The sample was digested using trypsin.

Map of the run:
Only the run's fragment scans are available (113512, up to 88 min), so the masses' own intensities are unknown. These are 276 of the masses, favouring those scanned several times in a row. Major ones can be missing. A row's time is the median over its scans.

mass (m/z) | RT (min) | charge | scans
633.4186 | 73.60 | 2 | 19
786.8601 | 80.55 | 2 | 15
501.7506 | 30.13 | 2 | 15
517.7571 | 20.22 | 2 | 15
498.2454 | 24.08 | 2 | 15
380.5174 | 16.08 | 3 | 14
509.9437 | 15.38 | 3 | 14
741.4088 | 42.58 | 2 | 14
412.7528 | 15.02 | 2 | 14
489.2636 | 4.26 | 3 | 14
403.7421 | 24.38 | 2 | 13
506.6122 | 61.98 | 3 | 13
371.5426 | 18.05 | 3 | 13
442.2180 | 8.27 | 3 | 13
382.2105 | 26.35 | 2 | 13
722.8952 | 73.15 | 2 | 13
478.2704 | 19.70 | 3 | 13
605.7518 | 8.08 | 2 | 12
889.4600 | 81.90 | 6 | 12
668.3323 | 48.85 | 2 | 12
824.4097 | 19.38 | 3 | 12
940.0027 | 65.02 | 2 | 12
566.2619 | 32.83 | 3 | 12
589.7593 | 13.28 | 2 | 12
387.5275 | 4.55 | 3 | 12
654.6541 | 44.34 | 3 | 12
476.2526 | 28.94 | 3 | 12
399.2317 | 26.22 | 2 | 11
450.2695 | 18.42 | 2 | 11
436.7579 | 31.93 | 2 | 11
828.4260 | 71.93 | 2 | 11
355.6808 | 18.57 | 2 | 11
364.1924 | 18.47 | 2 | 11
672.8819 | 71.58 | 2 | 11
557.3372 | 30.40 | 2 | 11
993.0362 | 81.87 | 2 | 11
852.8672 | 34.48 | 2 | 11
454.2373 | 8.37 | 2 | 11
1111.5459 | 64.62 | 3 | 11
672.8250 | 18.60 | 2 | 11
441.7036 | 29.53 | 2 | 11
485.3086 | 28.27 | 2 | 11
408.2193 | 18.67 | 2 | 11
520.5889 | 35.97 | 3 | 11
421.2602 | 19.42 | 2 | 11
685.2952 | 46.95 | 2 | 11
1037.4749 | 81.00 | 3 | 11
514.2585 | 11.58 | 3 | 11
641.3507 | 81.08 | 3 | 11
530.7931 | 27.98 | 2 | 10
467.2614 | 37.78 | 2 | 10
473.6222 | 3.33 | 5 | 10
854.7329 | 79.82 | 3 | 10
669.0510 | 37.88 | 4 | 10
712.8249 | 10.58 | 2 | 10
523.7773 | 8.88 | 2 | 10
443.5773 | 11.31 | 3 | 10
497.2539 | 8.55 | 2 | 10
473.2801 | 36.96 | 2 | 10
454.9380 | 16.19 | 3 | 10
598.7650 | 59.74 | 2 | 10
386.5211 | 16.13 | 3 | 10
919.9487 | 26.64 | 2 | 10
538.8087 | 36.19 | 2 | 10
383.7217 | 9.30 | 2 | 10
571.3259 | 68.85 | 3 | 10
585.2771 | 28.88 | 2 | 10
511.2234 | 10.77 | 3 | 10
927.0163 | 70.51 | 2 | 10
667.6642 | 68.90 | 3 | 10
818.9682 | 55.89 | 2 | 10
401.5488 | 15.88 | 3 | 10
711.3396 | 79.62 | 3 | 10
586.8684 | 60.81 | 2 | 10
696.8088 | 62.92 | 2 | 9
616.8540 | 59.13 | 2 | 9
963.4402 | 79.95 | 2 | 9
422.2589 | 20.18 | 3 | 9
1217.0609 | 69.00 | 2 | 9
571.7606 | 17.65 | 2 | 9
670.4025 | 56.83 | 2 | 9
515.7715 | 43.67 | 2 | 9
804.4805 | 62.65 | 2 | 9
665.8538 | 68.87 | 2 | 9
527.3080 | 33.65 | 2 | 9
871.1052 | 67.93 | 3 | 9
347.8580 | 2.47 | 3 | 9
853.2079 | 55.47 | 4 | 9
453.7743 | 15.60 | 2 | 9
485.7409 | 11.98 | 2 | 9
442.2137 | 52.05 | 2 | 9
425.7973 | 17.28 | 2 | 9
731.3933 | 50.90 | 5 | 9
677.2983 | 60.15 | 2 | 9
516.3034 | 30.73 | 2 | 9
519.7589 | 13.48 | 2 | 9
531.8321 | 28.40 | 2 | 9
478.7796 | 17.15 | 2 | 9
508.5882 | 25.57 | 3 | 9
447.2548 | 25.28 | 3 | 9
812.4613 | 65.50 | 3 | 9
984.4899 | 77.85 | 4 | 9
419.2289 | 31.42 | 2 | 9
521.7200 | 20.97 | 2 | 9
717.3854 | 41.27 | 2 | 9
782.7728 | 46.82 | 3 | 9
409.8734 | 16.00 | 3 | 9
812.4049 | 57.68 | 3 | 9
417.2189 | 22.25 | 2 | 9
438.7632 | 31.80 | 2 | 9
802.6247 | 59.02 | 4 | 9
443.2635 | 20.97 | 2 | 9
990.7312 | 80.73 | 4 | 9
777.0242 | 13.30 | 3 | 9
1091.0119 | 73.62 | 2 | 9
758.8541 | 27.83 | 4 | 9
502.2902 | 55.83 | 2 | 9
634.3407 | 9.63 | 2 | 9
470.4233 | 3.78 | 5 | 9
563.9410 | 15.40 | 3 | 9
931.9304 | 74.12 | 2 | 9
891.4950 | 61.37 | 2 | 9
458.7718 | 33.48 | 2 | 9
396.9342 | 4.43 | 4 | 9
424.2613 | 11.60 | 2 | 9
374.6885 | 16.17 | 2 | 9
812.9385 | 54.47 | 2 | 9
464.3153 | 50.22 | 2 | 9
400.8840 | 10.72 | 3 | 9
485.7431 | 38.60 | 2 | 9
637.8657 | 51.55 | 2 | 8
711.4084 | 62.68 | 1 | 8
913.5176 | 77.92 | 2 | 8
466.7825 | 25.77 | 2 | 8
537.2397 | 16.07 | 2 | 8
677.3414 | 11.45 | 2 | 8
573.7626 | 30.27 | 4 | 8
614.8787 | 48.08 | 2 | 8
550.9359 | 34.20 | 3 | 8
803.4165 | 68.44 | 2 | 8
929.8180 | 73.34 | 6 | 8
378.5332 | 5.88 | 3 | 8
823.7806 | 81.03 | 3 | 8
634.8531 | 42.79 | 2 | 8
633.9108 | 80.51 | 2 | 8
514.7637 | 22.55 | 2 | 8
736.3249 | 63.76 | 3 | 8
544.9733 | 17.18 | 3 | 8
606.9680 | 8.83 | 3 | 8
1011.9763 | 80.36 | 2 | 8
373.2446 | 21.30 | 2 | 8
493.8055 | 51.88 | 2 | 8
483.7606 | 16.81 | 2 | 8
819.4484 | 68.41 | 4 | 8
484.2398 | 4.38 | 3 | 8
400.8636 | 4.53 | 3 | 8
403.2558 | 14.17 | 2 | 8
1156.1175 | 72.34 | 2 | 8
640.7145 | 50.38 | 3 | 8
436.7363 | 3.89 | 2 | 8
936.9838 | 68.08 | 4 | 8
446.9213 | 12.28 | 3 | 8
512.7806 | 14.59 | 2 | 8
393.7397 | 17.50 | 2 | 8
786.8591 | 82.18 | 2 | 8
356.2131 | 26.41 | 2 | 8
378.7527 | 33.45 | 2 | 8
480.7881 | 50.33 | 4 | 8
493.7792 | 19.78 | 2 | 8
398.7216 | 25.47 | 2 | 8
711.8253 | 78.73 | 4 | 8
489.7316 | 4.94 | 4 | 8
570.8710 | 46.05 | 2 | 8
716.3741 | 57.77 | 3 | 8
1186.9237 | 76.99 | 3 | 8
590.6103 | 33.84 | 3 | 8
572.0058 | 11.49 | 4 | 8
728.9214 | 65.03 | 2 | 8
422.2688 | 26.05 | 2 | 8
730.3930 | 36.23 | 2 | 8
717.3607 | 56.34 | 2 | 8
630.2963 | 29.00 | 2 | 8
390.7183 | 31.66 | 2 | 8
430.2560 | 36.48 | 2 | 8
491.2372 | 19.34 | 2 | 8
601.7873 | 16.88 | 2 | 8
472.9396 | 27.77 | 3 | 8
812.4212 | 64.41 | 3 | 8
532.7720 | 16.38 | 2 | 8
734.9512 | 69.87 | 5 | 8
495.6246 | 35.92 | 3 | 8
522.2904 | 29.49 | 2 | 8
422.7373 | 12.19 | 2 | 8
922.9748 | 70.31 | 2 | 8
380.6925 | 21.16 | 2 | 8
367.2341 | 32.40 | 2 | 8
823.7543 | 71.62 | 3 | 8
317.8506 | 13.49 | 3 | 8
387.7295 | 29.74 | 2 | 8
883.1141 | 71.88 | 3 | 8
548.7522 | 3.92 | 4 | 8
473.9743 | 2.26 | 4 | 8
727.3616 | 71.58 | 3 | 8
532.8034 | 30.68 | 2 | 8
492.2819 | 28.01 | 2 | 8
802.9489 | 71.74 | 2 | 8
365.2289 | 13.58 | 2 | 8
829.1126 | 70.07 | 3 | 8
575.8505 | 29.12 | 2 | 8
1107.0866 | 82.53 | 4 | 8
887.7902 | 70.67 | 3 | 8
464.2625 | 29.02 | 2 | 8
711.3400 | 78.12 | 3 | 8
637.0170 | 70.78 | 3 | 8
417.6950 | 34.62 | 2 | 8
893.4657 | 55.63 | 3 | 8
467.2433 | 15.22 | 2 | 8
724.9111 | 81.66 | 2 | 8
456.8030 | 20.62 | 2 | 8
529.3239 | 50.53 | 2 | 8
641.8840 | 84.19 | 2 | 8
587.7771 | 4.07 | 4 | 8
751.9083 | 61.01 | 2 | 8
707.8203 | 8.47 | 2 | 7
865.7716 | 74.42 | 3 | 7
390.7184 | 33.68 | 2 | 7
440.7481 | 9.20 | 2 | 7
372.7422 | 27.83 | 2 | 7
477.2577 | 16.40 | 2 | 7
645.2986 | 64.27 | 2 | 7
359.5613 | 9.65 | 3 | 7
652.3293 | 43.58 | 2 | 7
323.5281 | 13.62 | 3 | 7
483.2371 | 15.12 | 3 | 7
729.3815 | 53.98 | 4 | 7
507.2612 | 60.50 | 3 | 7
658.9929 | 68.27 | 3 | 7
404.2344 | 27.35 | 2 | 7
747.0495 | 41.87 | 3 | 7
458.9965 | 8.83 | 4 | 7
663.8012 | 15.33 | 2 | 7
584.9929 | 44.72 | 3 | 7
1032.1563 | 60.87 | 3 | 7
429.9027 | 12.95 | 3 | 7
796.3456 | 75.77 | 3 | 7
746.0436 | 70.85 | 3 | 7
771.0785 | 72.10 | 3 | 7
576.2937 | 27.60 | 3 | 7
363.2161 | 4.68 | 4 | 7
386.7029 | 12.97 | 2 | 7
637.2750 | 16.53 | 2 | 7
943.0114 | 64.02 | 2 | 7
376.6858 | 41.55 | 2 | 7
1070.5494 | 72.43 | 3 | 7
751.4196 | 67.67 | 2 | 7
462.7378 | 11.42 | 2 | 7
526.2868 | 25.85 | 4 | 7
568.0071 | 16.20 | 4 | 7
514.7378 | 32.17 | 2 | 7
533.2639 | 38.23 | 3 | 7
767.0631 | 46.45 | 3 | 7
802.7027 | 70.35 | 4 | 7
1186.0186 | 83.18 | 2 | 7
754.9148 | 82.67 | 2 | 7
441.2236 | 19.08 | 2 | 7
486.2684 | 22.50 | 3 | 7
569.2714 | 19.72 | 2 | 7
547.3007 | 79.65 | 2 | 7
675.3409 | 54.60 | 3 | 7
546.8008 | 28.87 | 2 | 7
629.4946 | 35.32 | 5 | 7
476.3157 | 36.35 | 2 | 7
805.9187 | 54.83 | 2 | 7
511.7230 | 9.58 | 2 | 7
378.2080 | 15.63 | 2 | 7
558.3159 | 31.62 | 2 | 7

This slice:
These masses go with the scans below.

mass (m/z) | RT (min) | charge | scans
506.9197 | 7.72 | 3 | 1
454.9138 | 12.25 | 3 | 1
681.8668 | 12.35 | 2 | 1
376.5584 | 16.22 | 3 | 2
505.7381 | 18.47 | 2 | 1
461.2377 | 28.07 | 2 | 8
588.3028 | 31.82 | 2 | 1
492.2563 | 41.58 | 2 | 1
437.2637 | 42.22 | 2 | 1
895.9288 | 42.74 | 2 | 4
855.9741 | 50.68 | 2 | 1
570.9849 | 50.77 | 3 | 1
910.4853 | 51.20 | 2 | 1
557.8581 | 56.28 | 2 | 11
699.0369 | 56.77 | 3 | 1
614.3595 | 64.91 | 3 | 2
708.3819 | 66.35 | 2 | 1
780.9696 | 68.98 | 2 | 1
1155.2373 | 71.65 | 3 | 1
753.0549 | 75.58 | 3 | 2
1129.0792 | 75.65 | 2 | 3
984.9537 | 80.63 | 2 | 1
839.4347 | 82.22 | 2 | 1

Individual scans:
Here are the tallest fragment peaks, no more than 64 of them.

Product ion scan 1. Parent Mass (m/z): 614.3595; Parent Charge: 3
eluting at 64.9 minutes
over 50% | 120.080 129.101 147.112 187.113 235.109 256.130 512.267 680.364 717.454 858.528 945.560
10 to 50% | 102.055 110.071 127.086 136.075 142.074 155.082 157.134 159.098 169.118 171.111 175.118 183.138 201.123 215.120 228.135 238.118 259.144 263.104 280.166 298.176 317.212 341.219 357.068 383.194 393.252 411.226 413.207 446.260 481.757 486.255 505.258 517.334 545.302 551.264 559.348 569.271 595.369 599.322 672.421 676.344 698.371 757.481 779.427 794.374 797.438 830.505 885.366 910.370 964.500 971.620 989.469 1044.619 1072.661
Best hit: VPTVDVSVVDLTVKLEK [fairly confident]
Matched peaks: E immonium (102.055) | y1-18 (129.101) | y1 (147.112) | b3-18 (280.166) | b3 (298.176) | b5 (512.267) | y4 (517.334) | b7-18 (680.364) | b7 (698.371) | y6 (717.454) | b8-18 (779.427) | b8 (797.438) | y8 (945.560) | y9 (1044.619)

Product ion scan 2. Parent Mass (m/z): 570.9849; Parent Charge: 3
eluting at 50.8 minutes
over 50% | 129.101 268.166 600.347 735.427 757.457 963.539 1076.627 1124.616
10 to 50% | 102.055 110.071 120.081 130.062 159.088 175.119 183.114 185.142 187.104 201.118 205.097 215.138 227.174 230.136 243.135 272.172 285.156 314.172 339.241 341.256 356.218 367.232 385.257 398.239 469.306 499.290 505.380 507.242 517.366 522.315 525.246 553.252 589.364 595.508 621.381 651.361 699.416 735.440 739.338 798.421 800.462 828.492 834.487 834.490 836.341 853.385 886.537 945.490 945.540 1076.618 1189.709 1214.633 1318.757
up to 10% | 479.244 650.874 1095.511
Best hit: GVQIVADDLTVTNPLR [confident]
Matched peaks: a2 (129.101) | y1 (175.119) | b3 (285.156) | y3 (385.257) | b4 (398.239) | y5 (600.347) | y6 (699.416) | y7 (800.462) | y11 (1214.633)

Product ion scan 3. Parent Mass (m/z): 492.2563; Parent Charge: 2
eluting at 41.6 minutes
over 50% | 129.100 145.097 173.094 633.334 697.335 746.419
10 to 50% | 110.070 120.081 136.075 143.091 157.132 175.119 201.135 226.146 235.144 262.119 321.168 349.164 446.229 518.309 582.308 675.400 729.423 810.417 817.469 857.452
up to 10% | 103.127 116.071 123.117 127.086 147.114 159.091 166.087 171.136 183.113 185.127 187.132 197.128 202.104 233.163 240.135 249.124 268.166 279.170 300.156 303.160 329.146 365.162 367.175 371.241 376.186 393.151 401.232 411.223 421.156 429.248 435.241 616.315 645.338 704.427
Best hit: TALDFLM(ox)R isolated at M+1 [confident]
Matched peaks: F immonium (120.081) | a2 (145.097) | b2 (173.094) | y1 (175.119) | b3-18 (268.166) | internal ALD (300.156) | y5^2 (349.164) | y3-64 (371.241) | internal LDF (376.186) | y3 (435.241) | y4-64 (518.309) | y4 (582.308) | y5-64 (633.334) | y5 (697.335) | y6-64 (746.419) | y6 (810.417)

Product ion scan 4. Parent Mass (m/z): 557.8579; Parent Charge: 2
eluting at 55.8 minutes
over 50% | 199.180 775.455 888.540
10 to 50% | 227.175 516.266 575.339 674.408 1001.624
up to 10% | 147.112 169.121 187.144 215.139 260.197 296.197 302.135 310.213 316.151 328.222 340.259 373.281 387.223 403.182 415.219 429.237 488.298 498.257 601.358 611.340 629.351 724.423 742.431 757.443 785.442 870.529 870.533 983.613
Best hit: ILLTVSDIIK [confident]
Matched peaks: y1 (147.112) | internal LT-28 (187.144) | a2 (199.180) | internal LT (215.139) | b2 (227.175) | y2 (260.197) | internal VSD (302.135) | internal LLT-18 (310.213) | internal SDI (316.151) | internal LLT (328.222) | b3 (340.259) | y3 (373.281) | internal TVSD (403.182) | internal VSDI (415.219) | internal SDII (429.237) | y5 (575.339) | y6 (674.408) | b7-18 (724.423) | b7 (742.431) | y7-18 (757.443) | y7 (775.455) | y8-18 (870.529) | y8 (888.540) | y9-18 (983.613) | y9 (1001.624)

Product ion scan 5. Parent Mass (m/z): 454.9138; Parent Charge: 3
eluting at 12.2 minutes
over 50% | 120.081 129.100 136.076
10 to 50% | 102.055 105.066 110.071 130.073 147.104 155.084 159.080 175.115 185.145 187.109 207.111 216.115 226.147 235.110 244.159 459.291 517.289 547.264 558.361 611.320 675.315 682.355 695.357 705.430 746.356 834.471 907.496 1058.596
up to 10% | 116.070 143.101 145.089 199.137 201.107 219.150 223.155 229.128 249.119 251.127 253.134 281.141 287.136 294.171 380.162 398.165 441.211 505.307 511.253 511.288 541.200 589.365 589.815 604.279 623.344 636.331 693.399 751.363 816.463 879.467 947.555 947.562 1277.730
Best hit: EASQLEFVSKPK [fairly confident]
Matched peaks: a1 (102.055) | F immonium (120.081) | internal ASQ (287.136) | b4-18 (398.165) | y4 (459.291) | b5-18 (511.253) | y5 (558.361) | y6 (705.430) | y7-18 (816.463) | y7 (834.471) | y8 (947.555) | y9-17 (1058.596)

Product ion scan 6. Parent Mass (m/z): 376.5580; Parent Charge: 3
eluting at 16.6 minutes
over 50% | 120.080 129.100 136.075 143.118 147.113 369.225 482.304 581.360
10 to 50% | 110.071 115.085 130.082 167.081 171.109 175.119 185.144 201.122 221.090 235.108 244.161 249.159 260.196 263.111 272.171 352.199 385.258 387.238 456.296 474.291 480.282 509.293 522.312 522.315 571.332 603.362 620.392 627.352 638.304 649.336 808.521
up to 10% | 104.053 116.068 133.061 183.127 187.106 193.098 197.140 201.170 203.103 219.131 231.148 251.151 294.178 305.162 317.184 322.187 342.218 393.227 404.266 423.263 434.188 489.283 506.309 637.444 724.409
Best hit: KKFPFGYIK [confident]
Matched peaks: F immonium (120.080) | b2^2 (129.100) | Y immonium (136.075) | y1 (147.113) | y2 (260.196) | b3-17 (387.238) | b3 (404.266) | y3 (423.263) | y4 (480.282) | y5 (627.352) | y6 (724.409)

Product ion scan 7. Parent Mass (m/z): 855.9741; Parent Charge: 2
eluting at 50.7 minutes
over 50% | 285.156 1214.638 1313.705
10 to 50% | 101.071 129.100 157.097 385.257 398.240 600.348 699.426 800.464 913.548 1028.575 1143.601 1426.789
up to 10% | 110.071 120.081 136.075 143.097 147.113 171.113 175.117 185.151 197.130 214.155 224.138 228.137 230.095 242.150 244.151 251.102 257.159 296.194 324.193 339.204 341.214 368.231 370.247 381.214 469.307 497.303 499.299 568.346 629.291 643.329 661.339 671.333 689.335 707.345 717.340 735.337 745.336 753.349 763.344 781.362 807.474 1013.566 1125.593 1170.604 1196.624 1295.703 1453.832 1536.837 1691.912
The same neutral mass as scan 2, in a different charge state and at about the same time. The peaks in common include scan 2's b3, b4, y1, y3, y5, y7 and y11.
Best hit: GVQIVADDLTVTNPLR [confident]
Matched peaks: Q immonium (101.071) | a2 (129.100) | b2 (157.097) | internal VA (171.113) | y1 (175.117) | internal QI-28 (214.155) | internal QI (242.150) | a3 (257.159) | b3 (285.156) | y3-17 (368.231) | a4 (370.247) | b4-17 (381.214) | y3 (385.257) | b4 (398.240) | y4 (499.299) | b6 (568.346) | y5 (600.348) | y7 (800.464) | y8 (913.548) | y9 (1028.575) | y10-18 (1125.593) | y10 (1143.601) | y11-18 (1196.624) | y11 (1214.638) | y12-18 (1295.703) | y12 (1313.705) | y13 (1426.789) | b15 (1536.837)

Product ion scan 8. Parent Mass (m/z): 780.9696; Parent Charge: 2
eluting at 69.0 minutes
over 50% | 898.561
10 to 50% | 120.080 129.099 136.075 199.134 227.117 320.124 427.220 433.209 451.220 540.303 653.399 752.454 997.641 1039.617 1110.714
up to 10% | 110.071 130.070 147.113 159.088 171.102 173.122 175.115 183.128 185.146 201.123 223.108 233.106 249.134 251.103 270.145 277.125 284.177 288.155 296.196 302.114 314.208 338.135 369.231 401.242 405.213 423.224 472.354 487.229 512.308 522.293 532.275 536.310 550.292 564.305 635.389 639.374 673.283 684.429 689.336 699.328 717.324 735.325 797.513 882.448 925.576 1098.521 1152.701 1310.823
Best hit: YSSLIVPTIDIIVK [confident]
Matched peaks: Y immonium (136.075) | y1 (147.113) | internal SL (201.123) | a2 (223.108) | b2 (251.103) | internal SSL-18 (270.145) | internal SSL (288.155) | internal SLI-18 (296.196) | internal SLI (314.208) | b3-18 (320.124) | b3 (338.135) | internal SSLI (401.242) | a4 (423.224) | internal PTID (427.220) | b4-18 (433.209) | b4 (451.220) | y4 (472.354) | a5 (536.310) | internal PTIDI (540.303) | b5 (564.305) | y8 (898.561) | y9 (997.641) | y10 (1110.714) | y12 (1310.823)

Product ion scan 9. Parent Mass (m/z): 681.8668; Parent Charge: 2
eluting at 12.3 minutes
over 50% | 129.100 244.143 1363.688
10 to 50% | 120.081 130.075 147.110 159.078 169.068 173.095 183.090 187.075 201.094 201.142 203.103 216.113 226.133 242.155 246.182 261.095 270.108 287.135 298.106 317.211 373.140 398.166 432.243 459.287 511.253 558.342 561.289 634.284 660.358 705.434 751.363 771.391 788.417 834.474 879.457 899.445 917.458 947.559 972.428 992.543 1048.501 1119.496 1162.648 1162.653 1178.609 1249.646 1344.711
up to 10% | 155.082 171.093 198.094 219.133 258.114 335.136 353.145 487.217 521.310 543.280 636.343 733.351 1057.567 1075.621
Same neutral mass as scan 5, at another charge and at about the same time. Recurring here: that scan's y4, y6, y7 and y8.
Best hit: EASQLEFVSKPK [confident]
Matched peaks: F immonium (120.081) | y1 (147.110) | a2 (173.095) | b3-18 (270.108) | internal ASQ (287.135) | b4-18 (398.166) | y4 (459.287) | b5-18 (511.253) | y6 (705.434) | y7 (834.474) | y8 (947.559) | y9 (1075.621) | y10 (1162.648)

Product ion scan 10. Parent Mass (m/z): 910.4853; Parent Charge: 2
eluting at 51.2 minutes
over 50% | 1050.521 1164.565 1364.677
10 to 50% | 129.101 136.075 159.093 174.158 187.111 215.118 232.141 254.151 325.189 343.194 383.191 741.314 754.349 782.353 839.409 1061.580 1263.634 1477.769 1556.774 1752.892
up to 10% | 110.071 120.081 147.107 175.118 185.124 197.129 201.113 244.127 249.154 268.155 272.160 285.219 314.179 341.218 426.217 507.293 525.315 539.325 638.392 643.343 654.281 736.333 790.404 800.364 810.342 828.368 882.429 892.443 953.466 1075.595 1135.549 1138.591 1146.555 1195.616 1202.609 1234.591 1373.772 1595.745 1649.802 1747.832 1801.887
Best hit: GITALTVNPLVSGSYDGR [confident]
Matched peaks: Y immonium (136.075) | y1 (175.118) | y2 (232.141) | internal VSG (244.127) | b3-18 (254.151) | b3 (272.160) | b4-18 (325.189) | b4 (343.194) | b6-18 (539.325) | b7-18 (638.392) | y6 (654.281) | y7 (741.314) | y9 (953.466) | y10 (1050.521) | y11-18 (1146.555) | y11 (1164.565) | y12 (1263.634) | y13 (1364.677) | y14 (1477.769)

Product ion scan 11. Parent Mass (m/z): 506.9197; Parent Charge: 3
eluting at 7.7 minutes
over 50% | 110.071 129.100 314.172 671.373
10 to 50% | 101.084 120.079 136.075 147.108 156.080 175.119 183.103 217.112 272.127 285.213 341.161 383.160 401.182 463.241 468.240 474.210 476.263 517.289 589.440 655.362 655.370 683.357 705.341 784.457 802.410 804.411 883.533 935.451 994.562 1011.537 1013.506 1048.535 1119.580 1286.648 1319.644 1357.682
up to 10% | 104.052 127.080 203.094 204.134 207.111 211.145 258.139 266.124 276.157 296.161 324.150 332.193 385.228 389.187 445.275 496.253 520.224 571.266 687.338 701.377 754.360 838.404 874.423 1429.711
Best hit: AQAEALMVGKDEEK [confident]
Matched peaks: M immonium (104.052) | y2 (276.157) | b4-17 (383.160) | y4 (520.224) | y6-18 (687.338) | y6 (705.341) | y7 (804.411) | y8 (935.451) | y9 (1048.535) | y10 (1119.580) | y12 (1319.644) | y13-18 (1429.711)

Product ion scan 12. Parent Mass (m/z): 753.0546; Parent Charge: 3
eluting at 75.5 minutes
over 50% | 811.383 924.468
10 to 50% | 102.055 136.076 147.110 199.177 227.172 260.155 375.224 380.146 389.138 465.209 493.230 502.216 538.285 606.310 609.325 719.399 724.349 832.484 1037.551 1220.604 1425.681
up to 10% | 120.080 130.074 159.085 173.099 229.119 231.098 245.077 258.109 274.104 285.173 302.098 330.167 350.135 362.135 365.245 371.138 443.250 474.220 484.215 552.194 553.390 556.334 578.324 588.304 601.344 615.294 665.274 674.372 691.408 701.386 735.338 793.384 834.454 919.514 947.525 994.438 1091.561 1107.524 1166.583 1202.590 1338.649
Best hit: IIYTDIISGDELLSDAYDLK [confident]
Matched peaks: E immonium (102.055) | Y immonium (136.076) | y1 (147.110) | a2 (199.177) | b2 (227.172) | internal DI (229.119) | internal DE (245.077) | internal SDA (274.104) | internal GDE (302.098) | internal TDI (330.167) | internal DAY (350.135) | internal YTD-18 (362.135) | y3 (375.224) | internal YTD (380.146) | internal TDII (443.250) | internal IYTD (493.230) | y4 (538.285) | b5-18 (588.304) | b5 (606.310) | y5 (609.325) | b6-18 (701.386) | b6 (719.399) | y6 (724.349) | y7-18 (793.384) | y7 (811.383) | b7 (832.484) | b8 (919.514) | y8 (924.468) | y9 (1037.551) | b10 (1091.561) | y10 (1166.583) | b11-18 (1202.590) | b11 (1220.604) | y12 (1338.649) | y13 (1425.681)

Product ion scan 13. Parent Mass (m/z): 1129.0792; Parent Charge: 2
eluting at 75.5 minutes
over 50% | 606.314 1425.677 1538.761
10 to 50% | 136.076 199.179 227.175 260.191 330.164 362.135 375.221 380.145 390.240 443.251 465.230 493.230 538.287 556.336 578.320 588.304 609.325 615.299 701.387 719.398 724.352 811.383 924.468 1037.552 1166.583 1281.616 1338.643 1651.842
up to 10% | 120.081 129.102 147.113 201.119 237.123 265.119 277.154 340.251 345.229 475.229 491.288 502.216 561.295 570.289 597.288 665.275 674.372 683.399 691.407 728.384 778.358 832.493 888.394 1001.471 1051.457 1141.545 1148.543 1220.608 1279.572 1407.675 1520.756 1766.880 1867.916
The same neutral mass as scan 12, in a different charge state and at about the same time. The peaks in common include that scan's y4, y5, y6, y7, y8, y9, y12 and y13.
Best hit: IIYTDIISGDELLSDAYDLK [confident]
Matched peaks: y1-18 (129.102) | Y immonium (136.076) | y1 (147.113) | a2 (199.179) | b2 (227.175) | internal YT-28 (237.123) | internal YT (265.119) | internal IY (277.154) | internal TDI (330.164) | internal YTD-18 (362.135) | y3 (375.221) | internal YTD (380.145) | b3 (390.240) | internal TDII (443.251) | b4 (491.288) | internal IYTD (493.230) | y4 (538.287) | a5 (578.320) | b5-18 (588.304) | b5 (606.314) | y5 (609.325) | a6 (691.407) | b6-18 (701.387) | b6 (719.398) | y6 (724.352) | y7 (811.383) | y8 (924.468) | y9 (1037.552) | b11 (1220.608) | y11 (1281.616) | y12 (1338.643) | y13-18 (1407.675) | y13 (1425.677) | y14-18 (1520.756) | y14 (1538.761) | y15 (1651.842) | y16 (1766.880) | y17 (1867.916)

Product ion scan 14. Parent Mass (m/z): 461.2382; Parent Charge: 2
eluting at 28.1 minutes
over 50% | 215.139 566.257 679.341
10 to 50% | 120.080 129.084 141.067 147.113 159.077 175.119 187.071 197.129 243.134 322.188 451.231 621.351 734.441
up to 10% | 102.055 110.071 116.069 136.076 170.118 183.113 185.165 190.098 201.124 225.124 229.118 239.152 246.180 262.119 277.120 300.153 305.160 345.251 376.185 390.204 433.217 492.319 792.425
Best hit: EIIDEFR [confident]
Matched peaks: a1 (102.055) | F immonium (120.080) | y1 (175.119) | internal ID-28 (201.124) | a2 (215.139) | b2-18 (225.124) | internal ID (229.118) | b2 (243.134) | internal EF (277.120) | y2-17 (305.160) | y2 (322.188) | y3-18 (433.217) | y3 (451.231) | y4 (566.257) | y5 (679.341) | y6 (792.425)

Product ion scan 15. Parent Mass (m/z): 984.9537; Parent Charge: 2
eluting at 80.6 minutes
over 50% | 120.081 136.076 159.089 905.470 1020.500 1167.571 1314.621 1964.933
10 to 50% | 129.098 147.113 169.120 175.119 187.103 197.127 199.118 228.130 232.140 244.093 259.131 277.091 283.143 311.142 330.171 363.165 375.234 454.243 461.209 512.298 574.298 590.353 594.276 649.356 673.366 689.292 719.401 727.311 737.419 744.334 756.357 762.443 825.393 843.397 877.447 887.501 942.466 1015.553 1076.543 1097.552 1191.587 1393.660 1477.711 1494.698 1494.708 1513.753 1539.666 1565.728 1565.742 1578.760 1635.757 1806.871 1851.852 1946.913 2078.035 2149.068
Best hit: ADGFTYFFDWESGSLVK [confident]
Matched peaks: F immonium (120.081) | Y immonium (136.076) | y1 (147.113) | W immonium (159.089) | b3 (244.093) | y6 (590.353) | y7 (719.401) | y8 (905.470) | y9 (1020.500) | y10 (1167.571) | y11 (1314.621) | y12 (1477.711) | y13 (1578.760)
Further peaks fit a co-eluting peptide: VFM(ox)EQPHYTENFIQAIM(ox)EAIPEGSQGATLVIGGDGR, charge 4, m/z 985.22; its peaks: y1 (175.119) | y2 (232.140) | y5 (461.209) | y6 (574.298) | y7 (673.366) | y9 (887.501) | y11 (1015.553) | b12 (1539.666) | b15 (1851.852) | b16 (1964.933)

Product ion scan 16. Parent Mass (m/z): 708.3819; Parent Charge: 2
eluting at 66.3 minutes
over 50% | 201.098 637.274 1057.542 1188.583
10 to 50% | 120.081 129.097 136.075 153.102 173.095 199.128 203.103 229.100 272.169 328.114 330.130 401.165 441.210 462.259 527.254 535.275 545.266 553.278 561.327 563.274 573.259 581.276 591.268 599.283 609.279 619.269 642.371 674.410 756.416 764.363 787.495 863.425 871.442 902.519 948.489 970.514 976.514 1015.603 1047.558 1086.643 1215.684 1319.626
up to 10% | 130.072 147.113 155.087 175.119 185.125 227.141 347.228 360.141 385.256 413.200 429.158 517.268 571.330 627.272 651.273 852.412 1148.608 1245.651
Best hit: AEEALDLIVDSIK [confident]
Matched peaks: y1 (147.113) | a2 (173.095) | b3 (330.130) | y3 (347.228) | b4 (401.165) | y4 (462.259) | y5 (561.327) | y6 (674.410) | y7 (787.495) | y8 (902.519) | y9 (1015.603) | y10 (1086.643) | y11 (1215.684)

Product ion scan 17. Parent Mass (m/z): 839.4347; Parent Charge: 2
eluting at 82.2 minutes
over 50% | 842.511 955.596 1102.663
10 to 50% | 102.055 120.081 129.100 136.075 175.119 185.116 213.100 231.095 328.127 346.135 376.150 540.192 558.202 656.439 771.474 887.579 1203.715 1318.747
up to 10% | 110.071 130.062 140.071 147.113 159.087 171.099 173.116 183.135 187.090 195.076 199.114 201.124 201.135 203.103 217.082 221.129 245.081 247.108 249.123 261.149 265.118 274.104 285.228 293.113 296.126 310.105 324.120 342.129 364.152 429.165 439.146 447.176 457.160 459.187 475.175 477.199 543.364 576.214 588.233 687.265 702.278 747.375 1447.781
Best hit: ETEDTFIADLVVGLR [confident]
Matched peaks: a1 (102.055) | F immonium (120.081) | y1 (175.119) | a2 (203.103) | internal DT (217.082) | internal TF-28 (221.129) | b2 (231.095) | internal TF (249.123) | b3-18 (342.129) | internal DTF (364.152) | a4 (447.176) | b4-18 (457.160) | b4 (475.175) | y5 (543.364) | b5-18 (558.202) | b5 (576.214) | y6 (656.439) | y7 (771.474) | y8 (842.511) | y9 (955.596) | y10 (1102.663) | y11 (1203.715) | y12 (1318.747) | y13 (1447.781)

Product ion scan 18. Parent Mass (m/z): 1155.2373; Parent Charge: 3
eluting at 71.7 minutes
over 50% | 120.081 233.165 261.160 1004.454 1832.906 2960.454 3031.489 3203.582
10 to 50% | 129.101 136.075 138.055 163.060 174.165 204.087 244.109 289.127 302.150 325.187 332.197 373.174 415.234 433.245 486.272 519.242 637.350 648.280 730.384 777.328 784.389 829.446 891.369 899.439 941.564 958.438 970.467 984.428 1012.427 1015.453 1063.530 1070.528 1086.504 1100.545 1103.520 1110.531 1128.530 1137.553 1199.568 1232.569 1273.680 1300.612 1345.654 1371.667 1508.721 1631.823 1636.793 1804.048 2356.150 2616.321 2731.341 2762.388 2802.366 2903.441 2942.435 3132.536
Best hit: LFATAGTADFISEHGIPVQYLEVLNEENEEK [confident]
Matched peaks: F immonium (120.081) | Y immonium (136.075) | a2 (233.165) | b2 (261.160) | internal PVQ (325.187) | b3 (332.197) | b4-18 (415.234) | b4 (433.245) | b5-18 (486.272) | y4 (519.242) | y5 (648.280) | internal PVQYLE (730.384) | y6 (777.328) | y7 (891.369) | y8 (1004.454) | y18^2 (1070.528) | y9-17 (1086.504) | y9 (1103.520) | y10 (1232.569) | y11 (1345.654) | y12 (1508.721) | b16 (1631.823) | y13 (1636.793) | y15 (1832.906) | y20 (2356.150) | y22 (2616.321) | y23 (2731.341) | y24 (2802.366) | y25 (2903.441) | y26-18 (2942.435) | y26 (2960.454) | y27 (3031.489) | y28 (3132.536) | y29 (3203.582)

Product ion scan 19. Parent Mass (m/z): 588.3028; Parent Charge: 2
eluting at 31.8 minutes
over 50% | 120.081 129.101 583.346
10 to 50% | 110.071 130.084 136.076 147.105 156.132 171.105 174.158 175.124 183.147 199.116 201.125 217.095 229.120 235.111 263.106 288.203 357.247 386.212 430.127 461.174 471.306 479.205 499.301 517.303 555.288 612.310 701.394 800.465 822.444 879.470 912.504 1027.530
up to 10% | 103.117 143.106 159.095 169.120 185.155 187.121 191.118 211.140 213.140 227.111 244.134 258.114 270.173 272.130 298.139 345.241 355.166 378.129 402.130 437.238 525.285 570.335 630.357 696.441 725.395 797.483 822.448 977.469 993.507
Best hit: FDDTIPEPIK isolated at M+1 [confident]
Matched peaks: F immonium (120.081) | y1-18 (129.101) | y1-17 (130.084) | a2 (235.111) | b2 (263.106) | y3 (357.247) | b3 (378.129) | internal IPEP (437.238) | b4-18 (461.174) | y5 (583.346) | y6 (696.441) | y7 (797.483) | y8 (912.504) | y9 (1027.530)

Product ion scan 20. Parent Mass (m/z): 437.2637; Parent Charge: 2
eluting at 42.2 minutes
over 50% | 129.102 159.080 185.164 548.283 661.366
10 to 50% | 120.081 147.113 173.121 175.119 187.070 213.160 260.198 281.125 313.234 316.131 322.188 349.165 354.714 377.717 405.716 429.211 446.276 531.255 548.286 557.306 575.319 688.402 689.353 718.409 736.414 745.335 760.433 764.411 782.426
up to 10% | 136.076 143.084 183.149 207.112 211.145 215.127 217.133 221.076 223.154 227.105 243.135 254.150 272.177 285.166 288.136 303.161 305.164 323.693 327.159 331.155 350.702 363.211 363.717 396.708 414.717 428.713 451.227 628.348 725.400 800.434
Best hit: LVIPEFR [confident]
Matched peaks: F immonium (120.081) | y1 (175.119) | a2 (185.164) | b2 (213.160) | y2-17 (305.164) | y2 (322.188) | y3 (451.227) | y4-17 (531.255) | y4 (548.283) | y5 (661.366) | y6 (760.433)

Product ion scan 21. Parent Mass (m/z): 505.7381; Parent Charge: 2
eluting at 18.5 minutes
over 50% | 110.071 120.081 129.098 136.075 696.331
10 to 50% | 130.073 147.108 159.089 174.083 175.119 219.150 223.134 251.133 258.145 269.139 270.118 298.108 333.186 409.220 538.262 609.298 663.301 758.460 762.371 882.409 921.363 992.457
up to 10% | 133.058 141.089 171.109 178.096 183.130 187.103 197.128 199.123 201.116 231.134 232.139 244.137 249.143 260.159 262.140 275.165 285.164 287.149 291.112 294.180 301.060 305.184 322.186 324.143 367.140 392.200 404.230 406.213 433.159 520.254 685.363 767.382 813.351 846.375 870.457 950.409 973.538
Best hit: QWSAESFR [confident]
Matched peaks: F immonium (120.081) | W immonium (159.089) | y1 (175.119) | a2 (287.149) | y2 (322.186) | y3 (409.220) | y4-18 (520.254) | y4 (538.262) | y5 (609.298) | y6 (696.331) | y7 (882.409)

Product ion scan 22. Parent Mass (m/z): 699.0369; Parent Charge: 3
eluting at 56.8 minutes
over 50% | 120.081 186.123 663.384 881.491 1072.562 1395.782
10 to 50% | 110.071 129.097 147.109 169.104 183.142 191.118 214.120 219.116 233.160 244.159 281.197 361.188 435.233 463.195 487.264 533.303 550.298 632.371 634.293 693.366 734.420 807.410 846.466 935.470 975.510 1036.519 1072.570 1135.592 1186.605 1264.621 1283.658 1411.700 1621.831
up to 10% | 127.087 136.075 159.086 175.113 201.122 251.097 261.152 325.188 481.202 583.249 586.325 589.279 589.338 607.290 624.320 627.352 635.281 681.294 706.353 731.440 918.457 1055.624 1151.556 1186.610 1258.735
Best hit: NVFLPLFEVTQNPQSHPK [confident]
Matched peaks: H immonium (110.071) | F immonium (120.081) | a2 (186.123) | y3^2 (191.118) | b2 (214.120) | b3 (361.188) | internal PLFEV (586.325) | y6 (693.366) | y12^2 (706.353) | y7 (807.410) | y8-17 (918.457) | y8 (935.470) | y9 (1036.519) | y10 (1135.592) | y11 (1264.621) | y12 (1411.700) | y14 (1621.831)

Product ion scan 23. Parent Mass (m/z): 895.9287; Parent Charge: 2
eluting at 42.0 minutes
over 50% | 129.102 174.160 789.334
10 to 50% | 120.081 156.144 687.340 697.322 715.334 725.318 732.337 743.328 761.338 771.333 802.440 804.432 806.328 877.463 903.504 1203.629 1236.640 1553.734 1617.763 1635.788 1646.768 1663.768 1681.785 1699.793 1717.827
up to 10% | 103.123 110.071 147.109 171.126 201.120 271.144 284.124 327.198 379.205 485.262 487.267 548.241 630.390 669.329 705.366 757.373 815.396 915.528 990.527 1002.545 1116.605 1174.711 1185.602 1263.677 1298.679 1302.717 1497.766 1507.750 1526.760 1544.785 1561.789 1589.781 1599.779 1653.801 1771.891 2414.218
Best hit: not identified

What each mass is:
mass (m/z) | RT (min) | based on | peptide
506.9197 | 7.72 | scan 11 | AQAEALMVGKDEEK
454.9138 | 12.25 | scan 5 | EASQLEFVSKPK
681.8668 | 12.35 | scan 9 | EASQLEFVSKPK
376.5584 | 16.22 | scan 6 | KKFPFGYIK
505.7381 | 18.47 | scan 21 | QWSAESFR
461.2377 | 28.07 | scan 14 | EIIDEFR
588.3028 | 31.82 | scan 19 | FDDTIPEPIK isolated at M+1
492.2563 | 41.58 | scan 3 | TALDFLM(ox)R isolated at M+1
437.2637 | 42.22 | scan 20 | LVIPEFR
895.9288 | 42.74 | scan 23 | unknown
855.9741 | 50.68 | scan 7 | GVQIVADDLTVTNPLR
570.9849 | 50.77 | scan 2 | GVQIVADDLTVTNPLR
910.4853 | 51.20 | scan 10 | GITALTVNPLVSGSYDGR
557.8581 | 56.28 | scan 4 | ILLTVSDIIK
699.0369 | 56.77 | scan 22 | NVFLPLFEVTQNPQSHPK
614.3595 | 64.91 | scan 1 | VPTVDVSVVDLTVKLEK
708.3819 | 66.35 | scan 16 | AEEALDLIVDSIK
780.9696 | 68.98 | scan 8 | YSSLIVPTIDIIVK
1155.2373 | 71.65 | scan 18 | LFATAGTADFISEHGIPVQYLEVLNEENEEK
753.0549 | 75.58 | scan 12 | IIYTDIISGDELLSDAYDLK
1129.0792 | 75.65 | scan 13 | IIYTDIISGDELLSDAYDLK
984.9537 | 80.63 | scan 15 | ADGFTYFFDWESGSLVK
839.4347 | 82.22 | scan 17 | ETEDTFIADLVVGLR